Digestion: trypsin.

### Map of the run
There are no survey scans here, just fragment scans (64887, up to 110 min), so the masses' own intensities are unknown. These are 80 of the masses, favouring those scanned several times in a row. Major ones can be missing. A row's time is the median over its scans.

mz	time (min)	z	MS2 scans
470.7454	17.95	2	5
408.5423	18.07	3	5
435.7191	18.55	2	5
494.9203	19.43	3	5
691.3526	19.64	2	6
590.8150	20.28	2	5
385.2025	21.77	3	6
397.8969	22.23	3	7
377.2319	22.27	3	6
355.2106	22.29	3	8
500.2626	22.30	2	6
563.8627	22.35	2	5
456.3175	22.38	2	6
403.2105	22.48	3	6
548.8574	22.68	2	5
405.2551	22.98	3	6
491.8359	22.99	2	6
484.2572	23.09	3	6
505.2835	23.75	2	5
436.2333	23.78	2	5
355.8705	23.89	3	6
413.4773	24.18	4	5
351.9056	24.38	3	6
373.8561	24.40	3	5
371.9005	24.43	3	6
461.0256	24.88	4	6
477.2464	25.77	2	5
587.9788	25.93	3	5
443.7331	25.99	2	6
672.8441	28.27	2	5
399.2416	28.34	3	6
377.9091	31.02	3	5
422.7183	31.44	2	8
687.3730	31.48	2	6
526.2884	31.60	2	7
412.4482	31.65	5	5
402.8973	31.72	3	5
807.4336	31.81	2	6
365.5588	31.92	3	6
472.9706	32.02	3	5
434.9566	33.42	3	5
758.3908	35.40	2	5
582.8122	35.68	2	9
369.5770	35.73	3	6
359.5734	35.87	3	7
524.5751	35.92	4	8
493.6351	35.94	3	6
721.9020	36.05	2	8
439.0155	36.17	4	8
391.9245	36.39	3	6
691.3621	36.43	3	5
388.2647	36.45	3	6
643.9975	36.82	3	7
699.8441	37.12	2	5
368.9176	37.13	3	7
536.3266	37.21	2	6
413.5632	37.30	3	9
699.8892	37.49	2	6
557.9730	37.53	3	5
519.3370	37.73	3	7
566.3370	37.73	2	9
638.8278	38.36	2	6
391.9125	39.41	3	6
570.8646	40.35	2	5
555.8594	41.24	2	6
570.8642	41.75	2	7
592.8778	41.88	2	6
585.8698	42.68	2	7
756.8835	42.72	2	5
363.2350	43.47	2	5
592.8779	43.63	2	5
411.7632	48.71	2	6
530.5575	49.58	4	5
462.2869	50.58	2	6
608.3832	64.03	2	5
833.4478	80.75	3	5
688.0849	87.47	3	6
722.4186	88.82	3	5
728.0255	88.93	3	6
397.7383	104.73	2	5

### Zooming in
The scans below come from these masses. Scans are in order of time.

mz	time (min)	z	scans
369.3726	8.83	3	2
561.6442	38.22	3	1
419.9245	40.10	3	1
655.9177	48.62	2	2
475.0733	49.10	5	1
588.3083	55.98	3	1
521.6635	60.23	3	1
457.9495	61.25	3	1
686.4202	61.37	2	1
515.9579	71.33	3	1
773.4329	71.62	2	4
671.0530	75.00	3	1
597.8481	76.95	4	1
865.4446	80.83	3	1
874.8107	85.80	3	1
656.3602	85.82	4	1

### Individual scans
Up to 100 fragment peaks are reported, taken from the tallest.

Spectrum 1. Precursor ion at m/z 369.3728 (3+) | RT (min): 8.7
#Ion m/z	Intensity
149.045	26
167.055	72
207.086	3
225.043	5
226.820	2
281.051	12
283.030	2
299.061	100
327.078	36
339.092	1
Marked peaks: -
Plausible peptides: unassigned

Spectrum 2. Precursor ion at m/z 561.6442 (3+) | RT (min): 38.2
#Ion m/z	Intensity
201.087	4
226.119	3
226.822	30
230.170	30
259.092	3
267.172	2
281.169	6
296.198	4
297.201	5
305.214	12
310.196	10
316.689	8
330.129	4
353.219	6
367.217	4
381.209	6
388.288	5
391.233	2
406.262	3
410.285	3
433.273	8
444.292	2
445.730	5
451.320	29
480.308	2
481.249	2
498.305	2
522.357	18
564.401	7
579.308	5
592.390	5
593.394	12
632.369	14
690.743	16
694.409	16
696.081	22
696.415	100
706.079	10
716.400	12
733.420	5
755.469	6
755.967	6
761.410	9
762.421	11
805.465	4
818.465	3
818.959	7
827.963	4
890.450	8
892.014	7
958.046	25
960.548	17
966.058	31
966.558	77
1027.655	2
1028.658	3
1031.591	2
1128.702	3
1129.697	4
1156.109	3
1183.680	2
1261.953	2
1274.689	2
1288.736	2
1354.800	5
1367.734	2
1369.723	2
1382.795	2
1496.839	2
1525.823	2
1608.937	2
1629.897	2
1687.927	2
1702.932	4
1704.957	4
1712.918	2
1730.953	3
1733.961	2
Marked peaks:
451.320 y1
522.357 y2
593.394 y3
297.201 y3 2+
433.273 b1
632.369 b3
761.410 b4
890.450 b5
733.420 a4
305.214 intact tag
Plausible peptides:
1) [+304.2071]-QQAEEAEAAK[+304.2071], probability 90%

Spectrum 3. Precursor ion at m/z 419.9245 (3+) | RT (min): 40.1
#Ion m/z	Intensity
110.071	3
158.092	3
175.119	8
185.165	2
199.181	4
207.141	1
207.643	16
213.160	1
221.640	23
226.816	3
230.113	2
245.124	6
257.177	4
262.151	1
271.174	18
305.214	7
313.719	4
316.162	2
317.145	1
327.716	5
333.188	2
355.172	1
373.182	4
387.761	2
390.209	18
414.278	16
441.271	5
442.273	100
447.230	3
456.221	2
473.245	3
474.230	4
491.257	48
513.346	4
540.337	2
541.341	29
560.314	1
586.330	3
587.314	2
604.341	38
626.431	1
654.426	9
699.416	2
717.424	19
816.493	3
Marked peaks:
175.119 y1
262.151 y2
333.188 y3
390.209 y4
491.257 y5
604.341 y6
717.424 y7
816.493 y8
442.273 b1
221.640 b1 2+
541.341 b2
271.174 b2 2+
654.426 b3
327.716 b3 2+
158.092 y1-NH3
245.124 y2-NH3
316.162 y3-NH3
373.182 y4-NH3
473.245 y5-H2O
474.230 y5-NH3
586.330 y6-H2O
587.314 y6-NH3
699.416 y7-H2O
414.278 a1
513.346 a2
626.431 a3
185.165 internal VL-CO
213.160 internal VL
230.113 internal TGA
317.145 internal TGAS
110.071 imm(H)
305.214 intact tag
Plausible peptides:
1) [+304.2071]-HVLITGASR, probability 99%

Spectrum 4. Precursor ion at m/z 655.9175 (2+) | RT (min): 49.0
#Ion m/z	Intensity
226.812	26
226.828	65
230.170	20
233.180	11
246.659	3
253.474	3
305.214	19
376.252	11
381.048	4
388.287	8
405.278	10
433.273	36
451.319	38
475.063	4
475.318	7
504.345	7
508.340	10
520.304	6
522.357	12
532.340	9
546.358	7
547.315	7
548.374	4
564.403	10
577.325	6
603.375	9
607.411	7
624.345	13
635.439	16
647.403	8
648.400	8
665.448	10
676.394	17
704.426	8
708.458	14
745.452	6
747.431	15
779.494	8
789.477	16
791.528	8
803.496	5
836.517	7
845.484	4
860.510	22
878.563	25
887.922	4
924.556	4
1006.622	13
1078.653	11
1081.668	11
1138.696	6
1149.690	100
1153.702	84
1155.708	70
Marked peaks:
451.319 y1
522.357 y2
635.439 y3
791.528 y5
878.563 y6
433.273 b1
520.304 b2
577.325 b3
676.394 b4
789.477 b5
860.510 b6
504.345 y2-H2O
405.278 a1
648.400 a4
647.403 precursor-NH3 2+
305.214 intact tag
Plausible peptides:
1) [+304.2071]-QSGVLAK[+304.2071], probability 98%

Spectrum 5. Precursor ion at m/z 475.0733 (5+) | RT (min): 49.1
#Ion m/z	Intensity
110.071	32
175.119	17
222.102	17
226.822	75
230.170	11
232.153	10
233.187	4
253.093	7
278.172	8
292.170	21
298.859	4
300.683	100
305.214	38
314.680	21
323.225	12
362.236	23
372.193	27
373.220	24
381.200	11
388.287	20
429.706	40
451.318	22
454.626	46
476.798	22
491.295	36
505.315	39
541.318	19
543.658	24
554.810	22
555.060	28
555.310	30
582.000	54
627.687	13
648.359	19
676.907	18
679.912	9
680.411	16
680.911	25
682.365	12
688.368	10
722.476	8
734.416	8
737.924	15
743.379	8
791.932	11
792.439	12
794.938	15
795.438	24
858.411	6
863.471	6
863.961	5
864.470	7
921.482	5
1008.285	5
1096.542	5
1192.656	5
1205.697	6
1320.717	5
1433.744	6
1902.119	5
Marked peaks:
175.119 y1
373.220 y3
476.798 y5 2+
541.318 y6 2+
505.315 y7 3+
543.658 y8 3+
582.000 y9 3+
627.687 y10 3+
491.295 b1
314.680 b2 2+
743.379 b3
372.193 b3 2+
858.411 b4
429.706 b4 2+
110.071 imm(H)
305.214 intact tag
Plausible peptides:
1) [+304.2071]-WHDN[+0.9840]K[+304.2071]EFK[+304.2071]PTR, probability 99%

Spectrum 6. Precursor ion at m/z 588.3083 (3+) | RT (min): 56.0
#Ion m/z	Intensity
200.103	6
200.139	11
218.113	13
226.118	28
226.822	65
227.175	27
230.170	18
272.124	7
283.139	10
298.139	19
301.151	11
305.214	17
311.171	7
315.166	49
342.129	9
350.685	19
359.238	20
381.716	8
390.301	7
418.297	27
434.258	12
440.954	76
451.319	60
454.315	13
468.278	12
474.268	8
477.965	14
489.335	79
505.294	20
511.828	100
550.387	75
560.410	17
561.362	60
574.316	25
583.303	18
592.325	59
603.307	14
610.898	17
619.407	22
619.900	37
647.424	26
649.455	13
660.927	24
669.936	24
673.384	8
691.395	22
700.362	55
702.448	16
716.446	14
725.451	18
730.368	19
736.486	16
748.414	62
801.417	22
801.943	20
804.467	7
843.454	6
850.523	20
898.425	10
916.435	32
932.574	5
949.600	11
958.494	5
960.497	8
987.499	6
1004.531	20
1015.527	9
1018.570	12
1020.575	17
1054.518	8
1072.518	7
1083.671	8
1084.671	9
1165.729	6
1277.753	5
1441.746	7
Marked peaks:
359.238 y3
474.268 y4
603.307 y5
700.362 y6
350.685 y6 2+
801.417 y7
916.435 y8
1072.518 y10
434.258 b1
505.294 b2
592.325 b3
691.395 b4
748.414 b5
898.425 y8-H2O
1054.518 y10-H2O
574.316 b3-H2O
673.384 b4-H2O
272.124 internal GVD
315.166 internal ASVG
342.129 internal PED
305.214 intact tag
Plausible peptides:
1) [+304.2071]-EASVGVDTPEDLAR, probability 99%

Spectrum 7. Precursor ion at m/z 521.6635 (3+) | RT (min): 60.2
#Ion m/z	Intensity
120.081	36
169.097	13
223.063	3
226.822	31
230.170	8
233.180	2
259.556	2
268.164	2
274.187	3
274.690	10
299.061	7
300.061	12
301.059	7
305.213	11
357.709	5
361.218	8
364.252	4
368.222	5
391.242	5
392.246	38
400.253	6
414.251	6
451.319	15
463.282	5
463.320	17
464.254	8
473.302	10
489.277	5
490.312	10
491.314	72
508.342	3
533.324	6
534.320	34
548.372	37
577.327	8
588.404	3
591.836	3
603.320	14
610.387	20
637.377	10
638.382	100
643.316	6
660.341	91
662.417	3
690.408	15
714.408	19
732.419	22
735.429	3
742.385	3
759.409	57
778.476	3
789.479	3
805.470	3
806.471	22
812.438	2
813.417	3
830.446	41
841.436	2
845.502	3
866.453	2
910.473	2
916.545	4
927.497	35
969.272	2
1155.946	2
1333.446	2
Marked peaks:
451.319 y1
548.372 y2
274.690 y2 2+
392.246 b1
463.282 b2
534.320 b3
732.419 b5
845.502 b6
916.545 b7
714.408 b5-H2O
364.252 a1
268.164 internal AVP
305.213 intact tag
Plausible peptides:
1) [+304.2071]-SAAPTIAVPK[+304.2071], probability 99%
Likely interfering peptide: [+304.2071]-SVFPAVGNQSVR, charge 3, m/z 522.30; its peaks: y2 274.187, y3 361.218, y4 489.277, b2 491.314, y5 603.320, b3 638.382, y6 660.341, b4 735.429, y7 759.409, b5 806.471, y8 830.446, y9 927.497

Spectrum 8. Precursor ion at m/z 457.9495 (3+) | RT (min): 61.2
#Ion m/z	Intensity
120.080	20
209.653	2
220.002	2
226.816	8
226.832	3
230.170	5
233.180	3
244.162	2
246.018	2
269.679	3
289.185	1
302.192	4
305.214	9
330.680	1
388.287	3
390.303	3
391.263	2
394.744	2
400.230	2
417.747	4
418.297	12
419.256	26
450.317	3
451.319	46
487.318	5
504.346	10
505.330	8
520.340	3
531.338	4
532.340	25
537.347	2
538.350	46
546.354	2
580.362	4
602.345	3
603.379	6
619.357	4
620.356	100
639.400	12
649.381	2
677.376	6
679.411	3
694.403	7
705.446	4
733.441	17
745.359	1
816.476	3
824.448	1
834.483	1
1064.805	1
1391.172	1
Marked peaks:
451.319 y1
538.350 y2
269.679 y2 2+
639.400 y3
418.297 b1
505.330 b2
620.356 b3
733.441 b4
834.483 b5
520.340 y2-H2O
487.318 b2-H2O
602.345 b3-H2O
816.476 b5-H2O
390.303 a1
705.446 a4
305.214 intact tag
Plausible peptides:
1) [+304.2071]-LSDLTSK[+304.2071], probability 99%

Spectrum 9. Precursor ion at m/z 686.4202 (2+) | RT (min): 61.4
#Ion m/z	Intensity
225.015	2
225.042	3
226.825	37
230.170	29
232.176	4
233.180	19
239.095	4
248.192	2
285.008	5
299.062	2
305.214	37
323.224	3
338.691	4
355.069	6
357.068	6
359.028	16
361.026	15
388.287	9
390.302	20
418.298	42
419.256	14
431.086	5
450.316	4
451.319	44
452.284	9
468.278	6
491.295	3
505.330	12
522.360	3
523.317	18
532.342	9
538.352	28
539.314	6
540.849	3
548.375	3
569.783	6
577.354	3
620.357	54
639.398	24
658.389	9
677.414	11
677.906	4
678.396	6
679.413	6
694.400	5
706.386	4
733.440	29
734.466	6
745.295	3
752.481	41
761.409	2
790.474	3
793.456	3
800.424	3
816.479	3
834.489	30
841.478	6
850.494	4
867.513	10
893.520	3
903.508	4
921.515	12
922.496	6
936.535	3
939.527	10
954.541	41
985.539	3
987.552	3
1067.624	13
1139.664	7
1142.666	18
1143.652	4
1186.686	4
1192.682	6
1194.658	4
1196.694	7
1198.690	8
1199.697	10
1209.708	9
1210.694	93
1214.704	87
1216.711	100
The same neutral mass as scan 8, in a different charge state and at about the same time. The peaks in common include that scan's b1, b2, b3, b4, b5, y1, y2 and y3.
Marked peaks:
451.319 y1
538.352 y2
639.398 y3
752.481 y4
867.513 y5
954.541 y6
418.298 b1
505.330 b2
620.357 b3
733.440 b4
834.489 b5
921.515 b6
734.466 y4-H2O
936.535 y6-H2O
816.479 b5-H2O
903.508 b6-H2O
390.302 a1
893.520 a6
677.414 precursor-H2O 2+
677.906 precursor-NH3 2+
305.214 intact tag
Plausible peptides:
1) [+304.2071]-LSDLTSK[+304.2071], probability 99%

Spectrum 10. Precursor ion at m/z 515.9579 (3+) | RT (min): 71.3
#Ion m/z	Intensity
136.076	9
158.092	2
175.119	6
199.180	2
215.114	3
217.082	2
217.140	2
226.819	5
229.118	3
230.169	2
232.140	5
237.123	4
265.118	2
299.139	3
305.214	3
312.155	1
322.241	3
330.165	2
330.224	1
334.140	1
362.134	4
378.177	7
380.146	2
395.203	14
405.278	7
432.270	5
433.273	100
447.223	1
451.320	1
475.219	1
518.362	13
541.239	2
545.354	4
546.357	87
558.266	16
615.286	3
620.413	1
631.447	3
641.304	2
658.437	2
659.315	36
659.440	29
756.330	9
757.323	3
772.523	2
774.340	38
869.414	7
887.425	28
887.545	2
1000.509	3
Marked peaks:
175.119 y1
232.140 y2
395.203 y3
558.266 y4
659.315 y5
330.165 y5 2+
774.340 y6
887.425 y7
1000.509 y8
433.273 b1
546.357 b2
659.440 b3
772.523 b4
887.545 b5
158.092 y1-NH3
215.114 y2-NH3
378.177 y3-NH3
541.239 y4-NH3
641.304 y5-H2O
756.330 y6-H2O
869.414 y7-H2O
405.278 a1
518.362 a2
631.447 a3
217.082 internal DT
229.118 internal LD
237.123 internal TY-CO
265.118 internal TY
362.134 internal DTY-H2O
380.146 internal DTY
136.076 imm(Y)
305.214 intact tag
Plausible peptides:
1) [+304.2071]-QILLDTYYGR, probability 99%

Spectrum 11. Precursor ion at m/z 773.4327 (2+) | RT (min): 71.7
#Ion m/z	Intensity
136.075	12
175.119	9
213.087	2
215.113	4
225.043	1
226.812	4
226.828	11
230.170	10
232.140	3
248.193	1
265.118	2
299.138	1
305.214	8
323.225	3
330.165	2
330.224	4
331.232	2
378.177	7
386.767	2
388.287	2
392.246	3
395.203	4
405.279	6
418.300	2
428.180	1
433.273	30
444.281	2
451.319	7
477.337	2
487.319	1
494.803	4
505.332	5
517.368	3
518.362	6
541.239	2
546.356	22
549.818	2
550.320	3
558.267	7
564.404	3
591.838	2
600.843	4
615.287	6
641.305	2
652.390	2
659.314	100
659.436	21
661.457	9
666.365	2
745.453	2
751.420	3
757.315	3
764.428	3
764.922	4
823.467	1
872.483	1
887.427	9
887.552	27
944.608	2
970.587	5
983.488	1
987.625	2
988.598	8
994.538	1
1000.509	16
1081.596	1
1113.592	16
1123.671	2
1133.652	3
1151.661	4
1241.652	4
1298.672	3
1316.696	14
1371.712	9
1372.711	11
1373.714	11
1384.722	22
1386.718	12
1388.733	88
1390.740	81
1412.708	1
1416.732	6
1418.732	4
Same neutral mass as scan 10, in a different charge state and at about the same time. Recurring here: that scan's b5, y1, y2, y3, y4, y5, y7 and y8.
Marked peaks:
175.119 y1
232.140 y2
395.203 y3
558.267 y4
659.314 y5
887.427 y7
1000.509 y8
1113.592 y9
433.273 b1
546.356 b2
659.436 b3
887.552 b5
988.598 b6
1151.661 b7
215.113 y2-NH3
378.177 y3-NH3
541.239 y4-NH3
641.305 y5-H2O
757.315 y6-NH3
983.488 y8-NH3
970.587 b6-H2O
1133.652 b7-H2O
405.279 a1
518.362 a2
1123.671 a7
764.428 precursor-H2O 2+
764.922 precursor-NH3 2+
265.118 internal TY
330.165 internal LDT
428.180 internal TYY
136.075 imm(Y)
305.214 intact tag
Plausible peptides:
1) [+304.2071]-QILLDTYYGR, probability 99%

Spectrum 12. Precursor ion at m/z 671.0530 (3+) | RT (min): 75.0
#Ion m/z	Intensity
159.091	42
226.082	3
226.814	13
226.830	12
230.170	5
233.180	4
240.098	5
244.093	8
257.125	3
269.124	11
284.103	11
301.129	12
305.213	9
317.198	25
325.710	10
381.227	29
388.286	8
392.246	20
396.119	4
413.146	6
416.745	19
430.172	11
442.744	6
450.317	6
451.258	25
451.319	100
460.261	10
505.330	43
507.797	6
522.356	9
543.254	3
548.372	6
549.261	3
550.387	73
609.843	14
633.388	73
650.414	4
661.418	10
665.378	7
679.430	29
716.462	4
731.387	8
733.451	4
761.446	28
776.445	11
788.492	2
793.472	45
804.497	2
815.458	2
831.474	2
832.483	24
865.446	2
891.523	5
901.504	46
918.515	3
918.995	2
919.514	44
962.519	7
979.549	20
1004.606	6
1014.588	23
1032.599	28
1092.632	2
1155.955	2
Marked peaks:
451.319 y1
550.387 y2
679.430 y3
793.472 y4
979.549 y5
1092.632 y6
460.261 y9 3+
392.246 b1
505.330 b2
633.388 b3
761.446 b4
832.483 b5
919.514 b6
1032.599 b7
661.418 y3-H2O
776.445 y4-NH3
962.519 y5-NH3
815.458 b5-NH3
901.504 b6-H2O
1014.588 b7-H2O
733.451 a4
891.523 a6
1004.606 a7
665.378 precursor-NH3 3+
226.082 internal NE-H2O
244.093 internal NE
257.125 internal QQ
301.129 internal WN
430.172 internal WNE
543.254 internal LWNE
159.091 imm(W)
305.213 intact tag
Plausible peptides:
1) [+304.2071]-SLQQASLWNEVK[+304.2071], probability 99%

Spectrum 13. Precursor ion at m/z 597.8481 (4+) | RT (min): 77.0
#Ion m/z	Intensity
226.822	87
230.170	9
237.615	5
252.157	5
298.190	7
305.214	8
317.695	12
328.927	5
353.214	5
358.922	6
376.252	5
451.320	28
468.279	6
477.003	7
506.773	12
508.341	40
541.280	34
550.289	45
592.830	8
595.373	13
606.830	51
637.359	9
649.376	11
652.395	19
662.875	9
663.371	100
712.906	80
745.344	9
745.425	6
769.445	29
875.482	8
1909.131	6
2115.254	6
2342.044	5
Marked peaks:
451.320 y1
508.341 y2
595.373 y3
298.190 y3 2+
652.395 y4
376.252 b1
875.482 b6
506.773 b7 2+
550.289 b8 2+
606.830 b9 2+
663.371 b10 2+
712.906 b11 2+
769.445 b12 2+
317.695 y4-H2O 2+
353.214 y5-H2O 2+
541.280 b8-H2O 2+
305.214 intact tag
Plausible peptides:
1) [+304.2071]-AVVN[+0.9840]GEHSLLVLAGAGSGK[+304.2071], probability 95%

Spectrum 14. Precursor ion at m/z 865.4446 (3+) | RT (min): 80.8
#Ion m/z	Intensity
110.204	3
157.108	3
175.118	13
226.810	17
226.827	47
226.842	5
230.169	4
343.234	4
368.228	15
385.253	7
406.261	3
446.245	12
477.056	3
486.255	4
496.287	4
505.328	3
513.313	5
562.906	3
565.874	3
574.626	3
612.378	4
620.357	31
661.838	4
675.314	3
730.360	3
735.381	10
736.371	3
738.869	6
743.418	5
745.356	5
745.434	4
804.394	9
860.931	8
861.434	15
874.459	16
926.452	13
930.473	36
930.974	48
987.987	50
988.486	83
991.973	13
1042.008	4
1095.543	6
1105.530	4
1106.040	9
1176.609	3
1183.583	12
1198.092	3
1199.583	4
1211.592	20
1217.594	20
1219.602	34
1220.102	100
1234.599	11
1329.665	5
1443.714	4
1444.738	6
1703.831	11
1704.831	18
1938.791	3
Marked peaks:
175.118 y1
385.253 y3
513.313 y4
612.378 y5
743.418 y6
874.459 y7
1329.665 y12
1443.714 y14
1703.831 y16
930.473 y17 2+
987.987 y18 2+
406.261 b1
505.328 b2
620.357 b3
735.381 b4
446.245 b5 2+
661.838 b10 2+
738.869 b12 2+
804.394 b13 2+
860.931 b14 2+
926.452 b15 2+
991.973 b16 2+
1105.530 b18 2+
157.108 y1-H2O
368.228 y3-NH3
496.287 y4-NH3
486.255 b6-NH3 2+
730.360 b12-NH3 2+
861.434 b14 2+ M+1
930.974 y17 2+ M+1
988.486 y18 2+ M+1
1106.040 b18 2+ M+1
1704.831 y16 M+1
Plausible peptides:
1) [+304.2071]-TVDDRPYGGGPGMLMMVQPLR, probability 99%

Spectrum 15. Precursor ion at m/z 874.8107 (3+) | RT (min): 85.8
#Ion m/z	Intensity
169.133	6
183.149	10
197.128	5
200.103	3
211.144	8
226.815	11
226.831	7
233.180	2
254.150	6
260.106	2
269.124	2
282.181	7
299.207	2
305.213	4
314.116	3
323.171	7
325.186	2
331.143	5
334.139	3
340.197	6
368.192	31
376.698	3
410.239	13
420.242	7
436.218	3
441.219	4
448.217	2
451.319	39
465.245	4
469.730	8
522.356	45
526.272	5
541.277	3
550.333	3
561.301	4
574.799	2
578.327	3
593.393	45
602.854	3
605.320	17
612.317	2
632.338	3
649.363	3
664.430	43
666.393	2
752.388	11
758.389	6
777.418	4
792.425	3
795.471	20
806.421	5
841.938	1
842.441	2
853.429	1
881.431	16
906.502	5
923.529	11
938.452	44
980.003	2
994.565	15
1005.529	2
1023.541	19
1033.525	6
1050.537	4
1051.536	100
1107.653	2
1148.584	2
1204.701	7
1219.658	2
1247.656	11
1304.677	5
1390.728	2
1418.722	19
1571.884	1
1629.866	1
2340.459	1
Marked peaks:
451.319 y1
522.356 y2
593.393 y3
664.430 y4
795.471 y5
923.529 y6
994.565 y7
1107.653 y8
1204.701 y9
602.854 y9 2+
1571.884 y13
420.242 b1
605.320 b3
752.388 b4
881.431 b5
938.452 b6
1051.536 b7
1148.584 b8
1247.656 b9
1304.677 b10
1418.722 b11
906.502 y6-NH3
1033.525 b7-H2O
1023.541 a7
1219.658 a9
1390.728 a11
169.133 internal PV-CO
183.149 internal LP-CO
197.128 internal PV
200.103 internal AQ
211.144 internal LP
254.150 internal PVG
260.106 internal QM
269.124 internal GNP
282.181 internal PIA
325.186 internal NPI
331.143 internal AQM
334.139 internal FEG
368.192 internal PVGN
410.239 internal PIAQ
465.245 internal PVGNP
541.277 internal PIAQM
578.327 internal PVGNPI
612.317 internal PIAQMA
305.213 intact tag
Plausible peptides:
1) [+304.2071]-DGQFEGLPVGNPIAQMAAAK[+304.2071], probability 99%

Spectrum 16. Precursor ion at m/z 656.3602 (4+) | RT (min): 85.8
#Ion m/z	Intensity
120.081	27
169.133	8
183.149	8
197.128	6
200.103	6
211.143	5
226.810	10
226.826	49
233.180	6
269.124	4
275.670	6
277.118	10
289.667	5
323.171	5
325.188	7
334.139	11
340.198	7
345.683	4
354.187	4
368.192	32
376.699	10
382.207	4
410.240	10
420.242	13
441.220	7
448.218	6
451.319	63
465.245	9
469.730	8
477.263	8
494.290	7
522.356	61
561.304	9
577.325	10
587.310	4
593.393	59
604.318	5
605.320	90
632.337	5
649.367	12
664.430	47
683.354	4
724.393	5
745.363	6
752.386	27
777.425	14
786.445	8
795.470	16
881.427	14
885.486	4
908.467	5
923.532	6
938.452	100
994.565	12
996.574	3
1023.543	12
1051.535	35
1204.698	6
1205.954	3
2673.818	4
The same neutral mass as scan 15, at another charge and at about the same time. Shared peaks include scan 15's y1, y2, y3, y4, y5, y6, y7 and y9.
Marked peaks:
451.319 y1
522.356 y2
593.393 y3
664.430 y4
795.470 y5
923.532 y6
994.565 y7
1204.698 y9
786.445 y13 2+
420.242 b1
477.263 b2
605.320 b3
752.386 b4
881.427 b5
938.452 b6
1051.535 b7
587.310 b3-H2O
577.325 a3
724.393 a4
1023.543 a7
169.133 internal PV-CO
183.149 internal LP-CO
197.128 internal PV
200.103 internal AQ
211.143 internal LP
269.124 internal GNP
277.118 internal FE
325.188 internal NPI
334.139 internal FEG
368.192 internal PVGN
382.207 internal GNPI
410.240 internal PIAQ
465.245 internal PVGNP
120.081 imm(F)
Plausible peptides:
1) [+304.2071]-DGQFEGLPVGNPIAQMAAAK[+304.2071], probability 99%

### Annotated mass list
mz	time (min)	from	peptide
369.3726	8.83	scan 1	unknown
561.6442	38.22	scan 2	[+304.2071]-QQAEEAEAAK[+304.2071]
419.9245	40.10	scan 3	[+304.2071]-HVLITGASR
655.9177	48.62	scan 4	[+304.2071]-QSGVLAK[+304.2071]
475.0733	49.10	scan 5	[+304.2071]-WHDN[+0.9840]K[+304.2071]EFK[+304.2071]PTR
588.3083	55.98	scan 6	[+304.2071]-EASVGVDTPEDLAR
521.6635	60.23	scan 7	[+304.2071]-SAAPTIAVPK[+304.2071]
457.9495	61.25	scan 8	[+304.2071]-LSDLTSK[+304.2071]
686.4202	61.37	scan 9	[+304.2071]-LSDLTSK[+304.2071]
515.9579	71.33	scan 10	[+304.2071]-QILLDTYYGR
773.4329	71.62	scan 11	[+304.2071]-QILLDTYYGR
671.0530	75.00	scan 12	[+304.2071]-SLQQASLWNEVK[+304.2071]
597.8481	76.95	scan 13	[+304.2071]-AVVN[+0.9840]GEHSLLVLAGAGSGK[+304.2071]
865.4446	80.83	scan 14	[+304.2071]-TVDDRPYGGGPGMLMMVQPLR
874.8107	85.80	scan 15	[+304.2071]-DGQFEGLPVGNPIAQMAAAK[+304.2071]
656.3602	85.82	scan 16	[+304.2071]-DGQFEGLPVGNPIAQMAAAK[+304.2071]